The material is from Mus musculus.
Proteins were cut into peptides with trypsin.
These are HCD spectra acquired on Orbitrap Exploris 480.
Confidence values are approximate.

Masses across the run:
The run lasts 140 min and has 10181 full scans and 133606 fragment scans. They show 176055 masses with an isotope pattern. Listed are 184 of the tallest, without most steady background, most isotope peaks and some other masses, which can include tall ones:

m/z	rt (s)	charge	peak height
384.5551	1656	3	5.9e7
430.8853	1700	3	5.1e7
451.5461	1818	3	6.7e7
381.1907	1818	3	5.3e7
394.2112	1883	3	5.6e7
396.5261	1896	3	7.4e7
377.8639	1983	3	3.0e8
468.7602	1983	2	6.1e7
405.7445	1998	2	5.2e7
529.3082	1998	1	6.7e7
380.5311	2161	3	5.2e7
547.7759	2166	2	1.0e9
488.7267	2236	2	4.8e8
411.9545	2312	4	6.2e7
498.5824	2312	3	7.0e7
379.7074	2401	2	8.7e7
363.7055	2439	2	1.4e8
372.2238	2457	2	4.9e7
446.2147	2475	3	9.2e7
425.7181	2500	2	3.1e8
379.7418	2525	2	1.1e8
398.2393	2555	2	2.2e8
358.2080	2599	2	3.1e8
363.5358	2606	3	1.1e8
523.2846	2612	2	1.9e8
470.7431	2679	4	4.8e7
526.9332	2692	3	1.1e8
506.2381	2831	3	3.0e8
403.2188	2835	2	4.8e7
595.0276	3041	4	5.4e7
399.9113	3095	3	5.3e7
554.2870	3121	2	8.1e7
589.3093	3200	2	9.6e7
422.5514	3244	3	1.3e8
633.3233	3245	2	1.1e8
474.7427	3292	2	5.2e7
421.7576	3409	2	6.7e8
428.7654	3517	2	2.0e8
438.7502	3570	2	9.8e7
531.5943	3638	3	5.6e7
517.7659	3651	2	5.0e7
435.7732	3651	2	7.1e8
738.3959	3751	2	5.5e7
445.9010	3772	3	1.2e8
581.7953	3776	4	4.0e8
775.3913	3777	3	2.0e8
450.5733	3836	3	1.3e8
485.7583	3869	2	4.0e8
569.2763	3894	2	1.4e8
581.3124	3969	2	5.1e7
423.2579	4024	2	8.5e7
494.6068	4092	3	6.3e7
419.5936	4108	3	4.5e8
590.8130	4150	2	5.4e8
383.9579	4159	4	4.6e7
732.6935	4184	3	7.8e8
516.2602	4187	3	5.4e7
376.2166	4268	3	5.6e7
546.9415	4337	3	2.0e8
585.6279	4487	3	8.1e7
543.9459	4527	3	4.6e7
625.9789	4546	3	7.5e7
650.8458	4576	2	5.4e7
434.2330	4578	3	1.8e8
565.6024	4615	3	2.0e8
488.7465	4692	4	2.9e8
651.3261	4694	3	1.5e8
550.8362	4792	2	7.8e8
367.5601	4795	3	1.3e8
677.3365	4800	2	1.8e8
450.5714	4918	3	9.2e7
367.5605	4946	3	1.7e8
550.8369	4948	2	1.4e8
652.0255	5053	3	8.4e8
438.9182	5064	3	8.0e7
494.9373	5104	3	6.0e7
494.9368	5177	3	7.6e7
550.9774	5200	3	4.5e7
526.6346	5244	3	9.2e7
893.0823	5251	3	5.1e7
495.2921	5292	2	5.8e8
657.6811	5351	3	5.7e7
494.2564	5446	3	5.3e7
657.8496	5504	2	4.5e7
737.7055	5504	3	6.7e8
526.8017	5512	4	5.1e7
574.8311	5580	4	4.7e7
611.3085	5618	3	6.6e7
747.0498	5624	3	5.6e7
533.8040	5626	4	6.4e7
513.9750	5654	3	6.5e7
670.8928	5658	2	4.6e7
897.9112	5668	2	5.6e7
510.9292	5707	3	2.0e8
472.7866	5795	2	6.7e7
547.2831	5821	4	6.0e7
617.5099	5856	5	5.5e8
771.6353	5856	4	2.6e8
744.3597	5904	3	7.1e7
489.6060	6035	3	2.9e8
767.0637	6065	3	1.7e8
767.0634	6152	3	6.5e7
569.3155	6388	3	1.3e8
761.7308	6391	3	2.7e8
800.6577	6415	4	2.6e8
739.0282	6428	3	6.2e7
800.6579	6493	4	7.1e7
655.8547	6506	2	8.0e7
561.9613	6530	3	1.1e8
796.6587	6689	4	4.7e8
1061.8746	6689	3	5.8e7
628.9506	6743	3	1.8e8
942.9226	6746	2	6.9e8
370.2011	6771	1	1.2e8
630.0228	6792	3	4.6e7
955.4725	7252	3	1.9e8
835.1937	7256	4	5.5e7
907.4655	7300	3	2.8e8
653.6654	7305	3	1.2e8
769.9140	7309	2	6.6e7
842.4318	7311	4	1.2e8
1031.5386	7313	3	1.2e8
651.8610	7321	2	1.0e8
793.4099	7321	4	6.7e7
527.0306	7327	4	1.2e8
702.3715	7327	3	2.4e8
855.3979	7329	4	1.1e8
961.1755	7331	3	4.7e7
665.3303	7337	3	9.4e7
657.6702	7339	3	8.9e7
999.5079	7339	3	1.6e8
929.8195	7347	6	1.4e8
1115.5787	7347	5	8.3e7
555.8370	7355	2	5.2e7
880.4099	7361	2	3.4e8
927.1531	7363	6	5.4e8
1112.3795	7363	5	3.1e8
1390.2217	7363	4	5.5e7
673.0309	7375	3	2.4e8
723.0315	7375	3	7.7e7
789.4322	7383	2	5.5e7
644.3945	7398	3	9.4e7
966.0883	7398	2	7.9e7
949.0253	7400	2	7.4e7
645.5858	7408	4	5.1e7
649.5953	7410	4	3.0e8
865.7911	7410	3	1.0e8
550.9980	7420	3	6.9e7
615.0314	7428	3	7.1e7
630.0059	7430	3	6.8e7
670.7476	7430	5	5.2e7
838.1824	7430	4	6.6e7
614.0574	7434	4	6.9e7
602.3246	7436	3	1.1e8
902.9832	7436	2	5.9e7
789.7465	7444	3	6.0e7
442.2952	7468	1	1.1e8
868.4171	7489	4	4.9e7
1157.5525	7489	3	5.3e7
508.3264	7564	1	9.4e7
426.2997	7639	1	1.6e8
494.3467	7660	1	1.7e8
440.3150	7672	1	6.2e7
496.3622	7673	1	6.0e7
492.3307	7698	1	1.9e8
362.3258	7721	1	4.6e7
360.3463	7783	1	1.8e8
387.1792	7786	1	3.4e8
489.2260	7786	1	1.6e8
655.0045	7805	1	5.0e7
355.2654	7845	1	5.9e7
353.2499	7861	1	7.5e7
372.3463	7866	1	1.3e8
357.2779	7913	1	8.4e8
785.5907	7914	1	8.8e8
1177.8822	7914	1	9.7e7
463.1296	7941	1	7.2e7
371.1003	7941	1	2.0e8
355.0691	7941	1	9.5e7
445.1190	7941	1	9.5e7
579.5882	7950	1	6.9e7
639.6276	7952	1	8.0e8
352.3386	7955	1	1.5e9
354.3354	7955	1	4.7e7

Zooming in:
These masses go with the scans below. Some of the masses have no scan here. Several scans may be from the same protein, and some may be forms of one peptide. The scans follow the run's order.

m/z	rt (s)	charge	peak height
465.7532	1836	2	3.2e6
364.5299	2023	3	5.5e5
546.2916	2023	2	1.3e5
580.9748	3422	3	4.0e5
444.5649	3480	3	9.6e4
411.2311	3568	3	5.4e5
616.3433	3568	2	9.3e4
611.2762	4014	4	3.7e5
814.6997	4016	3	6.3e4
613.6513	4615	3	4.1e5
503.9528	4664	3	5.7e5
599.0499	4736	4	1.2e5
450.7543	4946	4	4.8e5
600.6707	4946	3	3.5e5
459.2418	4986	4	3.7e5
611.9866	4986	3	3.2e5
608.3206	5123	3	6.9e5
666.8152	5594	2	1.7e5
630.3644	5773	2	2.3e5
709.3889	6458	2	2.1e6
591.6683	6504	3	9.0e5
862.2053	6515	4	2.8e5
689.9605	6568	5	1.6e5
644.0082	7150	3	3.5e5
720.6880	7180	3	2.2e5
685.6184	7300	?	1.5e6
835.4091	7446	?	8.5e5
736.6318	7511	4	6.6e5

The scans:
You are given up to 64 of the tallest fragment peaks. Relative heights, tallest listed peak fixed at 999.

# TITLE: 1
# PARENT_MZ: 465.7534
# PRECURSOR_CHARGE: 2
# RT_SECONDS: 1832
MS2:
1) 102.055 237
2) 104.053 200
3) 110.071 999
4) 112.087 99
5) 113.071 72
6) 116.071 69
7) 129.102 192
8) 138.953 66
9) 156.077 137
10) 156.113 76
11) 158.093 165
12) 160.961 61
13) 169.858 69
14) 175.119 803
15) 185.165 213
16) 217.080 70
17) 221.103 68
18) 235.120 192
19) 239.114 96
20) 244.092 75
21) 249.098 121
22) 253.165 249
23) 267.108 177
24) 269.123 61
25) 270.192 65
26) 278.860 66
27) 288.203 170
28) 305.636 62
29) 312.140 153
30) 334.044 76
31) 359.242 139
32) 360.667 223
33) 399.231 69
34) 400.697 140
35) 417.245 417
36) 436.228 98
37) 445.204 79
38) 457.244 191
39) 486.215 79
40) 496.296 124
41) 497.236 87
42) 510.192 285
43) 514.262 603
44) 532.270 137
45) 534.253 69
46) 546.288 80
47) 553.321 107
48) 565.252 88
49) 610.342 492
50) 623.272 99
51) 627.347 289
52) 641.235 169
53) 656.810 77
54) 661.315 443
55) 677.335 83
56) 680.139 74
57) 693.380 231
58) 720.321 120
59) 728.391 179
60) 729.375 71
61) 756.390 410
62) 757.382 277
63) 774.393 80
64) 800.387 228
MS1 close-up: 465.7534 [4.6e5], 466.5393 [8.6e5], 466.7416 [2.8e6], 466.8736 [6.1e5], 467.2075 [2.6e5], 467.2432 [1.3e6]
Peptide: LREDLER
Chance of being right: 70%
Not ruled out: none of these (prob. 30%)
Ions assigned: 175.119: y_1, 417.245: y_3, 532.270: y_4, 661.315: y_5, 270.192: b_2, 399.231: b_3, 514.262: b_4, 627.347: b_5, 756.390: b_6, 158.093: y_1-17, 800.387: y_6-17, 400.697: y_6-17^2, 253.165: b_2-17, 497.236: b_4-17, 728.391: a_6, 457.244: p-17^2, 102.055: Imm-E, 112.087: Imm-R-17

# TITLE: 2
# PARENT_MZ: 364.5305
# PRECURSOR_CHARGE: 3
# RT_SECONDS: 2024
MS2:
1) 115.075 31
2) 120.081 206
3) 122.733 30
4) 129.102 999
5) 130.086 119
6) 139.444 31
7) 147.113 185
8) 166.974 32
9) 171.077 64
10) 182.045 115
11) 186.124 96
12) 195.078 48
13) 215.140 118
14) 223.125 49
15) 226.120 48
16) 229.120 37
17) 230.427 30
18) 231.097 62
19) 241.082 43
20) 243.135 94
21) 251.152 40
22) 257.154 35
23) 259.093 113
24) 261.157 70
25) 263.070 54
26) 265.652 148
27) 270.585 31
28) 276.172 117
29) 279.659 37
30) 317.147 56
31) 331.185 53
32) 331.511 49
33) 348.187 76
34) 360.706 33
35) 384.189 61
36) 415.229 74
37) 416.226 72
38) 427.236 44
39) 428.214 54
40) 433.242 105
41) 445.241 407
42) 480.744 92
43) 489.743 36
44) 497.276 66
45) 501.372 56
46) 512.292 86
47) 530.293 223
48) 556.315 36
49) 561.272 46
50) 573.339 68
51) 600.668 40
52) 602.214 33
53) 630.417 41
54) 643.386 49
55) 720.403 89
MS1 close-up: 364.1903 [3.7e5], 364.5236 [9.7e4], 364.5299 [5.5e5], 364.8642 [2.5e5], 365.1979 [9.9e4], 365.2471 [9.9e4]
Peptide: IEEFKPSNK
Chance of being right: 99%
Not ruled out: none
Ions assigned: 147.113: y_1, 261.157: y_2, 348.187: y_3, 445.241: y_4, 223.125: y_4^2, 573.339: y_5, 720.403: y_6, 360.706: y_6^2, 489.743: y_8^2, 243.135: b_2, 129.102: y_1-18, 130.086: y_1-17, 427.236: y_4-18, 428.214: y_4-17, 556.315: y_5-17, 416.226: y_7-18^2, 480.744: y_8-18^2, 215.140: a_2, 120.081: Imm-F

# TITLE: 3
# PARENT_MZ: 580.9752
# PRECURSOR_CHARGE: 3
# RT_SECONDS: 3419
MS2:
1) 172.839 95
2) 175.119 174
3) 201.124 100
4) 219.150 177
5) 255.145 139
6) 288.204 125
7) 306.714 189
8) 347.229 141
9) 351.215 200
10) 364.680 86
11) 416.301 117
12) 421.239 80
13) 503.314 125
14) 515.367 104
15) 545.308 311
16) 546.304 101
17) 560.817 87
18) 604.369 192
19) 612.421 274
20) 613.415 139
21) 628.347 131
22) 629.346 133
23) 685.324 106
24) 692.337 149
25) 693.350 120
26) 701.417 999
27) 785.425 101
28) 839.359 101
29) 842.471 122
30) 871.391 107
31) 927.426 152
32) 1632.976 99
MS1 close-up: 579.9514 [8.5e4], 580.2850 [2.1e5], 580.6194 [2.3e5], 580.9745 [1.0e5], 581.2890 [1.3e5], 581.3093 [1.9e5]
Peptide: NGPSDQKEALPTGVTVK
Chance of being right: 90%
Not ruled out: none
Ions assigned: 347.229: y_3, 503.314: y_5, 604.369: y_6, 701.417: y_7, 351.215: y_7^2, 785.425: y_15^2, 927.426: b_9, 839.359: b_8-17
Another precursor seems to contribute: IFHTVTTTDDPVIRK [z=3] - 416.301: y_3, 515.367: y_4, 612.421: y_5, 842.471: y_7

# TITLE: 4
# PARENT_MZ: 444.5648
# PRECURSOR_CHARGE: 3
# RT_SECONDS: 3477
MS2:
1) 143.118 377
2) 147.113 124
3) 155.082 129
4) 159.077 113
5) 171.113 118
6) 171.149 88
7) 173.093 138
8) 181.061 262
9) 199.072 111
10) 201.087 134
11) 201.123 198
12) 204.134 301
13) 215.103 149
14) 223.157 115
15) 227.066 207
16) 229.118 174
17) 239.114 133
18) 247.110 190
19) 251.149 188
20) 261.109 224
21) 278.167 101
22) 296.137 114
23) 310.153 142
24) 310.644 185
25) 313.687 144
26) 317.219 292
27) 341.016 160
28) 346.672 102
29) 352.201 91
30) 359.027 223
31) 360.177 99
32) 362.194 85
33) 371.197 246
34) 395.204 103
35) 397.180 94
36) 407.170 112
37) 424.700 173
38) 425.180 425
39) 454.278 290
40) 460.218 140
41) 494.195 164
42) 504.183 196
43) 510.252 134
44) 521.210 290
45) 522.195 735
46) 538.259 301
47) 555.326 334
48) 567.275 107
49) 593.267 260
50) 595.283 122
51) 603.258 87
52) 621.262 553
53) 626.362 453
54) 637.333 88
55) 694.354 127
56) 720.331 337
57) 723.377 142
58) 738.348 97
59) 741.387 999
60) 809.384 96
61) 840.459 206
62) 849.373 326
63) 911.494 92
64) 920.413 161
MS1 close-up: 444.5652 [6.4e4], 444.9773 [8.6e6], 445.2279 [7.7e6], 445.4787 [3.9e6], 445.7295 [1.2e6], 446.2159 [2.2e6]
Peptide: LEGRVASDEDLK
Chance of being right: 90%
Not ruled out: none
Ions assigned: 147.113: y_1, 310.153: y_5^2, 555.326: b_5, 278.167: b_5^2, 626.362: b_6, 313.687: b_6^2
Another precursor seems to contribute: QDGTHVVEAVDATHIGK [z=4] - 204.134: y_2, 317.219: y_3, 454.278: y_4, 741.387: y_7, 840.459: y_8, 911.494: y_9

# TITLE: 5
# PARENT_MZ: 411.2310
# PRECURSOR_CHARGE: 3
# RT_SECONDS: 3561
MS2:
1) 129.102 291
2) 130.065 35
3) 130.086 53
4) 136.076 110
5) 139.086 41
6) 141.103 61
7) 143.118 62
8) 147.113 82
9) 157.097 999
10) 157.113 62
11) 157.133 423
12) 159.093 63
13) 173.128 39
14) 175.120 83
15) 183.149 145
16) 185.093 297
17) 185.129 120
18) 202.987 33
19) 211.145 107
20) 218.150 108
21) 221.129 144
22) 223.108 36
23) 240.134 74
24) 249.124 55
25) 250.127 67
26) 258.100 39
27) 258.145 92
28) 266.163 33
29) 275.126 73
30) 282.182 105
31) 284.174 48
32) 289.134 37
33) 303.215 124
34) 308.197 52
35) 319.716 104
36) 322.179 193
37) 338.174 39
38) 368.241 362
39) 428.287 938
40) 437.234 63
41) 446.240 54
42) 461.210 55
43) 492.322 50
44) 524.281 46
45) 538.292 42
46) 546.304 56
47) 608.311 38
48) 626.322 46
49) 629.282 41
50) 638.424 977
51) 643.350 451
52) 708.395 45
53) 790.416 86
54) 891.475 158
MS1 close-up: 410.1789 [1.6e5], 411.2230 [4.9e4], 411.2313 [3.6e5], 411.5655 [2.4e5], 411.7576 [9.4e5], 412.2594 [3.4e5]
Peptide: AIGVTFPQDKR
Chance of being right: 99%
Not ruled out: none
Ions assigned: 175.120: y_1, 303.215: y_2, 546.304: y_4, 643.350: y_5, 322.179: y_5^2, 790.416: y_6, 891.475: y_7, 446.240: y_7^2, 524.281: y_9^2, 185.129: b_2, 626.322: y_5-17, 437.234: y_7-18^2, 157.133: a_2, 240.134: int(GVT-18), 258.145: int(GVT)

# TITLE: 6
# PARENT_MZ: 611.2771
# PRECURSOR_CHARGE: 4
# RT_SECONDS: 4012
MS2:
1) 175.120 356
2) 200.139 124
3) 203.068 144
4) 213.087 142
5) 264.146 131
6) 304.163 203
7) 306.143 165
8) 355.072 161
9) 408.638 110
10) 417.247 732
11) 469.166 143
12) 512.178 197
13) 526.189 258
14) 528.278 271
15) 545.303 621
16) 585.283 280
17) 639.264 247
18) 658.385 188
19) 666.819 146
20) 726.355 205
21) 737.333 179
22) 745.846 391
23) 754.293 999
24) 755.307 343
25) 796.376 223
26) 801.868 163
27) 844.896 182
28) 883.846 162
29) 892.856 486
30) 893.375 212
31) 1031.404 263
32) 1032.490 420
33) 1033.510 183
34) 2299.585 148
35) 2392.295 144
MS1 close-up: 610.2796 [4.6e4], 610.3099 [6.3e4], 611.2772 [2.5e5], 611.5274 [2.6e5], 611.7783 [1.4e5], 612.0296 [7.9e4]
Peptide: SDEHGIDPTGTYHGDSDLQLER
Chance of being right: 99%
Not ruled out: none
Ions assigned: 175.120: y_1, 304.163: y_2, 417.247: y_3, 545.303: y_4, 658.385: y_5, 1032.490: y_9, 585.283: y_10^2, 666.819: y_11^2, 745.846: y_13^2, 796.376: y_14^2, 844.896: y_15^2, 203.068: b_2, 469.166: b_4, 526.189: b_5, 639.264: b_6, 754.293: b_7, 892.856: b_17^2, 528.278: y_4-17, 264.146: y_4-18^2, 737.333: y_13-17^2, 883.846: b_17-18^2, 213.087: int(DP)

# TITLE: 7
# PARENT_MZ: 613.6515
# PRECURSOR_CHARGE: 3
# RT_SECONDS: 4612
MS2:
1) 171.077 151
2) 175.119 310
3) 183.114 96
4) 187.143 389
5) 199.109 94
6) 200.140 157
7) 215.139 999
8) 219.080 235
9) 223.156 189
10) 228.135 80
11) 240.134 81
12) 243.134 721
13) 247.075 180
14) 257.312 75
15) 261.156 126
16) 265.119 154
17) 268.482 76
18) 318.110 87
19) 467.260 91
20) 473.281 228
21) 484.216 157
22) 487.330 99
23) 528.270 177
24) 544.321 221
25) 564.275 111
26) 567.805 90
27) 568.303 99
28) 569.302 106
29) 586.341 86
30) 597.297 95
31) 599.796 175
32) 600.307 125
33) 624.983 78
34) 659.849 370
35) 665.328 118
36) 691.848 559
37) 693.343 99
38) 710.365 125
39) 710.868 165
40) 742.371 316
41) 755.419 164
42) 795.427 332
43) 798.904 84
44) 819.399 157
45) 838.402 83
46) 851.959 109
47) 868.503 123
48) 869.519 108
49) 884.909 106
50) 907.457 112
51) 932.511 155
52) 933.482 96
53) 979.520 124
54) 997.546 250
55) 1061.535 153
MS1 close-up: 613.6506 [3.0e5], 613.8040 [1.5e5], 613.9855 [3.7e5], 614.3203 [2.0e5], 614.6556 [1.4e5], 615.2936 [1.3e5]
Peptide: IEITPSHELM(ox)QAGGALR
Chance of being right: 99%
Not ruled out: none
Ions assigned: 175.119: y_1, 473.281: y_5, 544.321: y_6, 819.399: y_8, 932.511: y_9, 1061.535: y_10, 599.796: y_11^2, 691.848: y_13^2, 742.371: y_14^2, 798.904: y_15^2, 243.134: b_2, 907.457: b_8, 755.419: y_8-64, 868.503: y_9-64, 997.546: y_10-64, 567.805: y_11-64^2, 659.849: y_13-64^2, 215.139: a_2, 199.109: int(TP), 564.275: int(PSHEL), 568.303: y_11-64^2 isotope

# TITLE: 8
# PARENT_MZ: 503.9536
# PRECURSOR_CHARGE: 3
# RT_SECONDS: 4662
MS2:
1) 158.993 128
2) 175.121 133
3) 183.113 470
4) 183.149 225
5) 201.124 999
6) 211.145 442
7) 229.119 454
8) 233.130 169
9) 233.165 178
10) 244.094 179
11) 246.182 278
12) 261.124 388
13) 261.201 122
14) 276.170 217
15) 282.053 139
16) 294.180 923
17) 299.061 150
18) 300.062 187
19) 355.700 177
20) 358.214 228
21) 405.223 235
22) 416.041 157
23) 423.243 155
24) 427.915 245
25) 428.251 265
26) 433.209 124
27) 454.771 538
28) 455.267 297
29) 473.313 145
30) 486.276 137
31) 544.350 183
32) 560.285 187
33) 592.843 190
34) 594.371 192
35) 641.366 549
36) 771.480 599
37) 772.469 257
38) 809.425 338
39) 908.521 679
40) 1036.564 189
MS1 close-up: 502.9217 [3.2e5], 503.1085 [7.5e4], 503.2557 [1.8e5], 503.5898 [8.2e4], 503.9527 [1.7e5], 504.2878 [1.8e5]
Peptide: LDPYLHGGIAVQVK
Chance of being right: 99%
Not ruled out: none
Ions assigned: 246.182: y_2, 473.313: y_4, 544.350: y_5, 771.480: y_8, 908.521: y_9, 454.771: y_9^2, 592.843: y_11^2, 641.366: y_12^2, 427.915: y_12^3, 229.119: b_2, 201.124: a_2, 428.251: y_12^3 isotope

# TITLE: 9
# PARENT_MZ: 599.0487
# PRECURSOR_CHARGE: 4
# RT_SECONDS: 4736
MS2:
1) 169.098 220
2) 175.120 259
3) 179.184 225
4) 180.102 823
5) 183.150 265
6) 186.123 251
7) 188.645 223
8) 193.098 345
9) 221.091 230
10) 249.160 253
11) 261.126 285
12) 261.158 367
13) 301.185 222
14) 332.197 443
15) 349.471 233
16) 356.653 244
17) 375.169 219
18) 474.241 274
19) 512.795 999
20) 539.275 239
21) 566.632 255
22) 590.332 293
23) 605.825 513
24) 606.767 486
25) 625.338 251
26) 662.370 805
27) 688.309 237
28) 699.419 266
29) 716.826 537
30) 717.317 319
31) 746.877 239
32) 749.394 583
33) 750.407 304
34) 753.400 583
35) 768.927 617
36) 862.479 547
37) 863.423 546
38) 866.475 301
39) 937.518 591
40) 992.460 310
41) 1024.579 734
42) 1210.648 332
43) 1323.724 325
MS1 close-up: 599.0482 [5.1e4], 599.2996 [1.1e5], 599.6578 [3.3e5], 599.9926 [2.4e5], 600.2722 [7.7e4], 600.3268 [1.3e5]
Peptide: NLDHGVLLVGYGYEGTDSNKNK
Chance of being right: 90%
Not ruled out: none
Ions assigned: 261.158: y_2, 590.332: y_5, 863.423: y_8, 992.460: y_9, 606.767: y_11^2, 688.309: y_12^2, 716.826: y_13^2, 749.394: b_7, 862.479: b_8

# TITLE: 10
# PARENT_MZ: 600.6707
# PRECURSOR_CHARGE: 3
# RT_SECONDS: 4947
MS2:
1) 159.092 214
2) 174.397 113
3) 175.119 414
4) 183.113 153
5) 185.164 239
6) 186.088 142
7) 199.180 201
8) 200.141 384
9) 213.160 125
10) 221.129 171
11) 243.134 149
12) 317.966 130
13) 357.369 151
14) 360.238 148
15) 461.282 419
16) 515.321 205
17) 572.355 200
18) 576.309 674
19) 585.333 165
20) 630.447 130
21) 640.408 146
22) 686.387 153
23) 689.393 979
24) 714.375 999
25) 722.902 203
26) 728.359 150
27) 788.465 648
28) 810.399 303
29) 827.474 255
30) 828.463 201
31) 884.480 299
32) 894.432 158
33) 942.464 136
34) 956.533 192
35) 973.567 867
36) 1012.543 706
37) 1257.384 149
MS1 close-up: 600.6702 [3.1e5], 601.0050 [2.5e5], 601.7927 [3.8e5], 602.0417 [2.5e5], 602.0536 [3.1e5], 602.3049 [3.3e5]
Peptide: SREVLELGQVLDTGKR
Chance of being right: 99%
Not ruled out: none
Ions assigned: 175.119: y_1, 360.238: y_3, 461.282: y_4, 576.309: y_5, 689.393: y_6, 788.465: y_7, 585.333: b_5, 714.375: b_6, 827.474: b_7, 884.480: b_8, 1012.543: b_9, 956.533: y_9-17, 686.387: a_6, 185.164: int(VL-28), 186.088: int(GQ), 213.160: int(VL), 243.134: int(LE)

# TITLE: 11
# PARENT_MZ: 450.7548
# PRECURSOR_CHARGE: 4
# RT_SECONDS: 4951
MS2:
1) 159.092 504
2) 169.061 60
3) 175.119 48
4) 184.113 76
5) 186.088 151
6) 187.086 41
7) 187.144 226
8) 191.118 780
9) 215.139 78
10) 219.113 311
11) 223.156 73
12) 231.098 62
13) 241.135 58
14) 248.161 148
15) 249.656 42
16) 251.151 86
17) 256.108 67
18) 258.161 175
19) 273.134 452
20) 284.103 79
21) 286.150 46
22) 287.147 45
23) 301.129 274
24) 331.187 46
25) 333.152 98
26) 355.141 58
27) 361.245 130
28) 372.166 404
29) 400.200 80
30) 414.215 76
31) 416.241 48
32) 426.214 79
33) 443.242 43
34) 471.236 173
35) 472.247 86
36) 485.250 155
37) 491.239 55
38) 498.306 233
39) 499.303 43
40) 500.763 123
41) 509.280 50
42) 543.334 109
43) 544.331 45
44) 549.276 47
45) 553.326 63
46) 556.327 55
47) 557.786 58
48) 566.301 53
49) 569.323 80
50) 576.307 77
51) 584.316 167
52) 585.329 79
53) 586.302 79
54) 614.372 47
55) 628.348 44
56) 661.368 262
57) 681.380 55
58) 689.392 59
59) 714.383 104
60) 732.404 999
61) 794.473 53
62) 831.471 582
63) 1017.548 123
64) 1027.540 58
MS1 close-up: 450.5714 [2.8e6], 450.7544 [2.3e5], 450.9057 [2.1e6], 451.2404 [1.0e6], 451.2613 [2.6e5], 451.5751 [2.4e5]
The same neutral mass as scan 10, at another charge and at about the same time. The peaks in common include that scan's b_5, b_6, y_1, y_5 and y_6.
Peptide: SREVLELGQVLDTGKR
Chance of being right: 90%
Not ruled out: none
Ions assigned: 175.119: y_1, 576.307: y_5, 689.392: y_6, 472.247: b_4, 585.329: b_5, 714.383: b_6, 661.368: b_12-18^2

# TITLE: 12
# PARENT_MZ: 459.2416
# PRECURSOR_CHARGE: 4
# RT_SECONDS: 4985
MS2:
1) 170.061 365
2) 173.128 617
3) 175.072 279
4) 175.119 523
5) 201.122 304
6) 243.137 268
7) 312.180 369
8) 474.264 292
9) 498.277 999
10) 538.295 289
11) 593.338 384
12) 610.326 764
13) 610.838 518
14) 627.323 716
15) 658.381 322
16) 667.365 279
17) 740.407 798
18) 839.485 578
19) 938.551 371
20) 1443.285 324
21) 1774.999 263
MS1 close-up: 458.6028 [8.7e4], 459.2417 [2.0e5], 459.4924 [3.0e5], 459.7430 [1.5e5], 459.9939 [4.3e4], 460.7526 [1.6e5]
Peptide: EGLDSLGSHVVLESVHR
Chance of being right: 99%
Not ruled out: none
Ions assigned: 175.119: y_1, 312.180: y_2, 498.277: y_4, 627.323: y_5, 740.407: y_6, 839.485: y_7, 938.551: y_8, 538.295: y_9^2, 610.326: y_11^2, 173.128: int(SL-28), 201.122: int(SL)

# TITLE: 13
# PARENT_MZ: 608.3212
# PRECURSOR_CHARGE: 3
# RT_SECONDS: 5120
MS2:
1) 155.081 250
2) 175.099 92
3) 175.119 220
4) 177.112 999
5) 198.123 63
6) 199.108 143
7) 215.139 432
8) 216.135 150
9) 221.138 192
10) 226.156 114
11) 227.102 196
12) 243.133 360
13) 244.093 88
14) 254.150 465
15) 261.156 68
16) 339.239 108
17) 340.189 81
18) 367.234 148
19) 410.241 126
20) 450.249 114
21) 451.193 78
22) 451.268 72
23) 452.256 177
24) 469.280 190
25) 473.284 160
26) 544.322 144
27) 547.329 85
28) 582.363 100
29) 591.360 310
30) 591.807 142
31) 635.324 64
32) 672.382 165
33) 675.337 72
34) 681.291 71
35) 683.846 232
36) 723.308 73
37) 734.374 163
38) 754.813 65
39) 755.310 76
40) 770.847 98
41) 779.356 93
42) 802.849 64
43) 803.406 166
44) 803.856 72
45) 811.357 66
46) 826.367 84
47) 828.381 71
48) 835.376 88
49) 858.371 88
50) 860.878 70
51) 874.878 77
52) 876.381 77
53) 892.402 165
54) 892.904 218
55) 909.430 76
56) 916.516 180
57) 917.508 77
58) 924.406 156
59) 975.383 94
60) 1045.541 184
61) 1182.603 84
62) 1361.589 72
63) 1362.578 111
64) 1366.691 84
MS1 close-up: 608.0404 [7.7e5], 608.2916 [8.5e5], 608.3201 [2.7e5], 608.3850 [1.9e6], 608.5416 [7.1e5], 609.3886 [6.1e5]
Relative to scan 7, the neutral mass is about 15.99 Da lighter. The peaks in common include that scan's b_2, y_1, y_5 and y_6. Moved by the same mass, divided by the ion's charge: scan 7's y_9 to 916.516, y_10 to 1045.541, y_11^2 to 591.807, y_13^2 to 683.846, y_14^2 to 734.374.
Peptide: IEITPSHELMQAGGALR
Chance of being right: 99%
Not ruled out: none
Ions assigned: 175.119: y_1, 473.284: y_5, 544.322: y_6, 672.382: y_7, 916.516: y_9, 1045.541: y_10, 1182.603: y_11, 591.807: y_11^2, 635.324: y_12^2, 1366.691: y_13, 683.846: y_13^2, 734.374: y_14^2, 243.133: b_2, 450.249: y_9-17^2, 675.337: y_13-17^2, 215.139: a_2, 451.193: int(PSHE)

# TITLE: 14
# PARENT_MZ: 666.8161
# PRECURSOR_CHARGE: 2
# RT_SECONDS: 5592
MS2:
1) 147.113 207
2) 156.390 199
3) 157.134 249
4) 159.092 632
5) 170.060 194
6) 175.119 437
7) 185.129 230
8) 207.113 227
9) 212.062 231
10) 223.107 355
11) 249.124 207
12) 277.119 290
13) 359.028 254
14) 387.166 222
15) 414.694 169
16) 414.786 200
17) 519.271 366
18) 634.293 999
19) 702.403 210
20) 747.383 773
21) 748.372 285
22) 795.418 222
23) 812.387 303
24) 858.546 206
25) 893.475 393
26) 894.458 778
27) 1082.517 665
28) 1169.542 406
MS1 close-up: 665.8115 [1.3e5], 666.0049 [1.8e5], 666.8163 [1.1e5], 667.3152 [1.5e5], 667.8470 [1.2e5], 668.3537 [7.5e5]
Peptide: YSSTFLDSAWR
Chance of being right: 99%
Not ruled out: none
Ions assigned: 175.119: y_1, 519.271: y_4, 634.293: y_5, 747.383: y_6, 894.458: y_7, 1082.517: y_9, 1169.542: y_10, 223.107: a_2, 249.124: int(TF), 159.092: Imm-W

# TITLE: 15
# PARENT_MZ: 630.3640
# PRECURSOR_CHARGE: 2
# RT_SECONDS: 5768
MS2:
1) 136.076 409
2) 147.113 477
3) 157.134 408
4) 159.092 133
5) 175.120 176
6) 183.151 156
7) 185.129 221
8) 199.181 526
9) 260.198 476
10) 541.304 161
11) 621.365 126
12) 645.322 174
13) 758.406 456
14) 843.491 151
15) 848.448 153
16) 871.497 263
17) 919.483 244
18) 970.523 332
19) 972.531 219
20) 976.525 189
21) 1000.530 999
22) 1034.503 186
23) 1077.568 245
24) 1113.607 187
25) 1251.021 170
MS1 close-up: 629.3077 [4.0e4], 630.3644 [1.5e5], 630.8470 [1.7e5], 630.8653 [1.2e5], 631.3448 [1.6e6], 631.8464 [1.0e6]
Peptide: SSINDKIIELK
Chance of being right: 99%
Not ruled out: none
Ions assigned: 147.113: y_1, 260.198: y_2, 645.322: b_6, 758.406: b_7, 871.497: b_8, 1000.530: b_9, 843.491: a_8, 621.365: p-18^2

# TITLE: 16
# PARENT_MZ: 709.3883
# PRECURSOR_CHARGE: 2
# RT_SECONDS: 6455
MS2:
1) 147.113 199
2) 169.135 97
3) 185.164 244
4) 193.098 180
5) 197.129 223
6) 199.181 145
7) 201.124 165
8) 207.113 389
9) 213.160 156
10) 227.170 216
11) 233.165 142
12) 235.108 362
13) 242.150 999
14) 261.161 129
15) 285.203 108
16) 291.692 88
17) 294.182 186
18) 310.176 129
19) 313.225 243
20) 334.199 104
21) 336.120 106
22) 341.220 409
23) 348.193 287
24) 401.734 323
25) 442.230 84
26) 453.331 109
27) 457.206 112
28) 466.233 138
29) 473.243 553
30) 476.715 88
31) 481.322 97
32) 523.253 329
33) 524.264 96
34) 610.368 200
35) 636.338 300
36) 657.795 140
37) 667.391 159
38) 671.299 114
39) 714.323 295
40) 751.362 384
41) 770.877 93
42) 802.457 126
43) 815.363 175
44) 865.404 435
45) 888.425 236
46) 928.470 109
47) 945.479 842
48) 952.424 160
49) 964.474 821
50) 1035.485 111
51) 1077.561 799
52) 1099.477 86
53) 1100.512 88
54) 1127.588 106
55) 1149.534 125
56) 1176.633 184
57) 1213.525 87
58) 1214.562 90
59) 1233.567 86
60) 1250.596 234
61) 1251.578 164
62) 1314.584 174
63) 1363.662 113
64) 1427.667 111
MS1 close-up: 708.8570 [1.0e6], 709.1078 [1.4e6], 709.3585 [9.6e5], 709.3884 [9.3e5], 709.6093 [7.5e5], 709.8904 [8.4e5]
Peptide: GALVIVNDLGGDFK
Chance of being right: 99%
Not ruled out: none
Ions assigned: 147.113: y_1, 294.182: y_2, 466.233: y_4, 523.253: y_5, 636.338: y_6, 751.362: y_7, 865.404: y_8, 964.474: y_9, 1077.561: y_10, 1176.633: y_11, 242.150: b_3, 341.220: b_4, 313.225: a_4, 442.230: int(IVND)
Another precursor seems to contribute: RKPVEGYDISFLITNFHTEQM(ox)YK [z=4] - 285.203: b_2, 310.176: y_2, 481.322: b_4, 610.368: b_5, 667.391: b_6, 815.363: y_6, 945.479: b_8, 952.424: y_7, 1314.584: y_10, 1427.667: y_11

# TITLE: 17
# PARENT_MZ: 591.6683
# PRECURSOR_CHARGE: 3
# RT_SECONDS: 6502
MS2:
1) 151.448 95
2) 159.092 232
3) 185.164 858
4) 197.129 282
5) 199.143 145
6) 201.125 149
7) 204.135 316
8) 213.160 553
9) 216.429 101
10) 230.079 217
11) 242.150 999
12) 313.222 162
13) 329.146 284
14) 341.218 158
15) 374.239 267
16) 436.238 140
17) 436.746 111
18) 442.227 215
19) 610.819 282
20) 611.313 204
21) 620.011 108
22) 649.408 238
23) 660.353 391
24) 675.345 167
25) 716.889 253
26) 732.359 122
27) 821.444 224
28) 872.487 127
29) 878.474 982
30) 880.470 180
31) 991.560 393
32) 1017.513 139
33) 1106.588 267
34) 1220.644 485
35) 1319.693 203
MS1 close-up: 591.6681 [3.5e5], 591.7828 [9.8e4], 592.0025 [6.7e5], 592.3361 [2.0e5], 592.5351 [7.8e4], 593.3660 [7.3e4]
Relative to scan 16, this peptide measures about 355.22 Da heavier. The peaks in common include scan 16's b_3 and b_4. Shifted by that mass: scan 16's y_2 to 649.408 (y_6 here), y_4 to 821.444 (y_8 here), y_5 to 878.474 (y_9 here), y_6 to 991.560 (y_10 here), y_7 to 1106.588 (y_11 here).
Peptide: GALVIVNDLGGDFKGIGK
Chance of being right: 99%
Not ruled out: none
Ions assigned: 204.135: y_2, 374.239: y_4, 649.408: y_6, 821.444: y_8, 878.474: y_9, 991.560: y_10, 1106.588: y_11, 1220.644: y_12, 610.819: y_12^2, 1319.693: y_13, 660.353: y_13^2, 716.889: y_14^2, 242.150: b_3, 341.218: b_4, 313.222: a_4, 185.164: int(LV-28), 213.160: int(LV), 230.079: int(ND), 329.146: int(VND), 442.227: int(IVND)

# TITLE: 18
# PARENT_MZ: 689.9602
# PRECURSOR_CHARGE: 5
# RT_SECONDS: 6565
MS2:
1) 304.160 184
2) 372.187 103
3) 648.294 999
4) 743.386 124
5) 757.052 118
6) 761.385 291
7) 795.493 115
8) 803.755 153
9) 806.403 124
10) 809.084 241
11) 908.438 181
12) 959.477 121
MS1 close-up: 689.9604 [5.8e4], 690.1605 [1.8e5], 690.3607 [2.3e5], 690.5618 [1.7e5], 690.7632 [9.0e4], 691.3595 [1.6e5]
Peptide: APTGGHPVVQLHGYMENKPLGLQIFIGTADER
Chance of being right: 60%
Not ruled out: none of these (prob. 40%)
Ions assigned: 304.160: y_2, 648.294: y_6, 761.385: y_7, 908.438: y_8, 809.084: b_23^3, 372.187: y_7-18^2

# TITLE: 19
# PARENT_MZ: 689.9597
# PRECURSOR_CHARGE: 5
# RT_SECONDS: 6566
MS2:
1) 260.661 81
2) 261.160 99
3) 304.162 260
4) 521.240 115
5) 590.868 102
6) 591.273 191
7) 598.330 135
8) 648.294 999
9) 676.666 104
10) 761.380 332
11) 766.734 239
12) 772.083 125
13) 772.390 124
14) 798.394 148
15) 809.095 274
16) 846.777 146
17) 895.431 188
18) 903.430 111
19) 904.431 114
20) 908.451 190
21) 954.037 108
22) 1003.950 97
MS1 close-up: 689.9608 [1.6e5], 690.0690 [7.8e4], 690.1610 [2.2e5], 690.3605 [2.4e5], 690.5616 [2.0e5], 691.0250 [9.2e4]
Peptide: APTGGHPVVQLHGYMENKPLGLQIFIGTADER
Chance of being right: 60%
Not ruled out: none of these (prob. 40%)
Ions assigned: 304.162: y_2, 591.273: y_5, 648.294: y_6, 761.380: y_7, 908.451: y_8, 521.240: b_6, 809.095: b_23^3, 846.777: b_24^3, 261.160: int(IF)

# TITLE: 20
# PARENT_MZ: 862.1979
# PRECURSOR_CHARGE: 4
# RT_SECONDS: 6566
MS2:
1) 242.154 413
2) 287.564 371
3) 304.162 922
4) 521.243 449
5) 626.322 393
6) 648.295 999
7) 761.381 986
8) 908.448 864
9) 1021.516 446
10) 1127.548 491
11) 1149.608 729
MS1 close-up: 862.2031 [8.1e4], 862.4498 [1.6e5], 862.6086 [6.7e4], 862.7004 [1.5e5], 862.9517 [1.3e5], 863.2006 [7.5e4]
Peptide: APTGGHPVVQLHGYMENKPLGLQIFIGTADER
Chance of being right: 90%
Not ruled out: none
Ions assigned: 304.162: y_2, 648.295: y_6, 761.381: y_7, 908.448: y_8, 1021.516: y_9, 1149.608: y_10, 521.243: b_6, 626.322: b_13^2, 242.154: a_3

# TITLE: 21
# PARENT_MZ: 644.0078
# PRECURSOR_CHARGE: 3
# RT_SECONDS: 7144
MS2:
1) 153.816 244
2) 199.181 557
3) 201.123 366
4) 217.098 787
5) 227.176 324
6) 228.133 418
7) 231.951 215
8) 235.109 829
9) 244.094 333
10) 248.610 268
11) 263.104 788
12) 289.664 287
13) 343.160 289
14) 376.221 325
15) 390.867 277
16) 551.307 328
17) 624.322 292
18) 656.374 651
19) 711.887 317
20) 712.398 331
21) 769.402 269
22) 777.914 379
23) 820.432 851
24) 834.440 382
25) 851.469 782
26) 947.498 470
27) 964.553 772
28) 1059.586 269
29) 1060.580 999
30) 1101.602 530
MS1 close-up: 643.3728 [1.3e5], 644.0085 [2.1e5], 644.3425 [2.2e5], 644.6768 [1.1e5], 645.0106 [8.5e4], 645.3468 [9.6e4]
Peptide: FDLNEPLHLSFLQSAAK
Chance of being right: 90%
Not ruled out: none
Ions assigned: 376.221: y_4, 851.469: y_8, 964.553: y_9, 1101.602: y_10, 551.307: y_10^2, 656.374: y_12^2, 263.104: b_2, 777.914: b_13^2, 201.123: y_2-17, 834.440: y_8-17, 711.887: y_13-18^2, 769.402: b_13-17^2, 235.109: a_2, 228.133: int(LN), 244.094: int(NE), 343.160: int(DLN)

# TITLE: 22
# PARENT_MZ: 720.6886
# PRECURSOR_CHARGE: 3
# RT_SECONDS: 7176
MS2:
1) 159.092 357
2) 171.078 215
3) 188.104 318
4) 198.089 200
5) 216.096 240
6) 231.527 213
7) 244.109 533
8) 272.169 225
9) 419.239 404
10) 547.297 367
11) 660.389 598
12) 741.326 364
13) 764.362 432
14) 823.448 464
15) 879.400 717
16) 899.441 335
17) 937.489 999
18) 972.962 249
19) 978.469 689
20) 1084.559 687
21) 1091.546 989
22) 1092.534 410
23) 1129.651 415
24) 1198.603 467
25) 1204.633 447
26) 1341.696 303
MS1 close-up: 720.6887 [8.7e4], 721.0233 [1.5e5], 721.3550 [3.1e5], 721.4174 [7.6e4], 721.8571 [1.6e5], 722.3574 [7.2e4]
Peptide: NTFDNVQHIIVDEAQNFR
Chance of being right: 90%
Not ruled out: none
Ions assigned: 764.362: y_6, 879.400: y_7, 978.469: y_8, 1091.546: y_9, 1204.633: y_10, 1341.696: y_11, 899.441: y_15^2, 216.096: b_2, 198.089: b_2-18, 188.104: a_2
Another precursor seems to contribute: GWNFNYLQFPR [z=2] - 244.109: b_2, 272.169: y_2, 419.239: y_3, 547.297: y_4, 823.448: y_6, 937.489: y_7, 1084.559: y_8, 1198.603: y_9

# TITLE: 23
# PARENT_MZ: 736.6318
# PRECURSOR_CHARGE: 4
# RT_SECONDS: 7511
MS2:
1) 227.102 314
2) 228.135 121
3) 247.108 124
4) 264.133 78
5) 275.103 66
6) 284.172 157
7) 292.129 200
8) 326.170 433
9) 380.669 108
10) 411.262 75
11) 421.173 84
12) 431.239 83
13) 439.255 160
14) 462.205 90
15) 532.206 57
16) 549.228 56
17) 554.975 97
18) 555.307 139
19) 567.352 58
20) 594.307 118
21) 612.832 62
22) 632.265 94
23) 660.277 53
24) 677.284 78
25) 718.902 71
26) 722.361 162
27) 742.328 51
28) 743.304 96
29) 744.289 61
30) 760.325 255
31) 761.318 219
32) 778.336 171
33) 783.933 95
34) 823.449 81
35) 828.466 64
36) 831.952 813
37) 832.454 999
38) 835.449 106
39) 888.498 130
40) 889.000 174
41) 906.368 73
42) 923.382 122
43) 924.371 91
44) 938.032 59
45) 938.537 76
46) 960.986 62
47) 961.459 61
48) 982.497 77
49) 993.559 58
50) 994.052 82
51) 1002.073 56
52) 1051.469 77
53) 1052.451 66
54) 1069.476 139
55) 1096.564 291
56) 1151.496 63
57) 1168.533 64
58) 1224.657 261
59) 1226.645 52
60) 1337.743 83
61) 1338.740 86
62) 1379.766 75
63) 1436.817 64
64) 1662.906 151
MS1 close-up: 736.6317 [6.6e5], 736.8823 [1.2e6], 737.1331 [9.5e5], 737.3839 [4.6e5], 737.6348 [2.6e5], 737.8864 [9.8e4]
Peptide: QYEQQTYQVIPEVIKNFIQYFHK
Chance of being right: 99%
Not ruled out: none
Ions assigned: 284.172: y_2, 431.239: y_3, 594.307: y_4, 722.361: y_5, 835.449: y_6, 982.497: y_7, 1096.564: y_8, 1224.657: y_9, 612.832: y_9^2, 1337.743: y_10, 1436.817: y_11, 718.902: y_11^2, 1662.906: y_13, 831.952: y_13^2, 554.975: y_13^3, 888.498: y_14^2, 938.032: y_15^2, 1002.073: y_16^2, 292.129: b_2, 421.173: b_3, 549.228: b_4, 677.284: b_5, 778.336: b_6, 1069.476: b_8, 1168.533: b_9, 823.449: y_13-17^2, 993.559: y_16-17^2, 275.103: b_2-17, 532.206: b_4-17, 760.325: b_6-18, 761.318: b_6-17, 923.382: b_7-18, 924.371: b_7-17, 1051.469: b_8-18, 1052.451: b_8-17, 1151.496: b_9-17, 264.133: a_2, 227.102: int(PE), 228.135: int(QV), 326.170: int(PEV), 439.255: int(VIPE), 567.352: int(PEVIK), 555.307: y_13^3 isotope, 832.454: y_13^2 isotope, 889.000: y_14^2 isotope, 938.537: y_15^2 isotope, 994.052: y_16-17^2 isotope, 1338.740: y_10 isotope

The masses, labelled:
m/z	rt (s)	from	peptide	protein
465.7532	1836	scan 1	LREDLER (uncertain)	-
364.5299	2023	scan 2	IEEFKPSNK	Uba6
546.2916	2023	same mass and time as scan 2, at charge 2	IEEFKPSNK	Uba6
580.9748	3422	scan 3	NGPSDQKEALPTGVTVK	Nfatc2
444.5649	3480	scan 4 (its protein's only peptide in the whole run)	LEGRVASDEDLK	Snx32 (rests on one peptide)
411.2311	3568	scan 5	AIGVTFPQDKR	Dhdh
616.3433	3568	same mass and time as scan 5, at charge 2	AIGVTFPQDKR	Dhdh
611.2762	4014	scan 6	SDEHGIDPTGTYHGDSDLQLER	Tubb4b (or a close relative)
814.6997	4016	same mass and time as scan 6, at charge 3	SDEHGIDPTGTYHGDSDLQLER	Tubb4b (or a close relative)
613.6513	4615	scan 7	IEITPSHELM(ox)QAGGALR	Nfatc2
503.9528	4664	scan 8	LDPYLHGGIAVQVK	Uba6
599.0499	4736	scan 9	NLDHGVLLVGYGYEGTDSNKNK	Ctsl
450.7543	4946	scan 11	SREVLELGQVLDTGKR	Cnpy4
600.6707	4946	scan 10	SREVLELGQVLDTGKR	Cnpy4
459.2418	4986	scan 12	EGLDSLGSHVVLESVHR	Slfn5
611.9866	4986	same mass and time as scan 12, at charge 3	EGLDSLGSHVVLESVHR	Slfn5
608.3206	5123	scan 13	IEITPSHELMQAGGALR	Nfatc2
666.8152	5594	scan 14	YSSTFLDSAWR	Pacs1
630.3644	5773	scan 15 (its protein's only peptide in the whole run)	SSINDKIIELK	Srebf2 (or a close relative) (rests on one peptide)
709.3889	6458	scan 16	GALVIVNDLGGDFK	Hsd17b4
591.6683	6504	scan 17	GALVIVNDLGGDFKGIGK	Hsd17b4
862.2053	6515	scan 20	APTGGHPVVQLHGYMENKPLGLQIFIGTADER	Nfatc2
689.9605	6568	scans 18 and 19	APTGGHPVVQLHGYMENKPLGLQIFIGTADER (uncertain)	Nfatc2, if the peptide is right
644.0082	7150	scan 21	FDLNEPLHLSFLQSAAK	Uba6
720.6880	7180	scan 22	NTFDNVQHIIVDEAQNFR	Slfn5
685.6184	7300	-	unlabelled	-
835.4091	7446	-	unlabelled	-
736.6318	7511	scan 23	QYEQQTYQVIPEVIKNFIQYFHK	Eif3l

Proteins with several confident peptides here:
- Scans 2, 8 and 21: 3 peptides of Ubiquitin-like modifier-activating enzyme 6 (Uba6, Q8C7R4). These scans cover residues 279-292, 747-763 and 792-800 of its 1053 residues.
- Scans 3, 7, 13 and 20: 3 peptides of Nuclear factor of activated T-cells, cytoplasmic 2 (Nfatc2, Q60591). These scans cover residues 113-129, 437-468 and 881-897 of its 927 residues. Scans 18 and 19 may belong here too.
- Scans 12 and 22: 2 peptides of Schlafen family member 5 (Slfn5, Q8CBA2). These scans cover residues 632-649 and 824-840 of its 884 residues.
- Scans 16 and 17: 2 peptides of Peroxisomal multifunctional enzyme type 2 (Hsd17b4, P51660). These scans cover residues 33-50 of its 735 residues.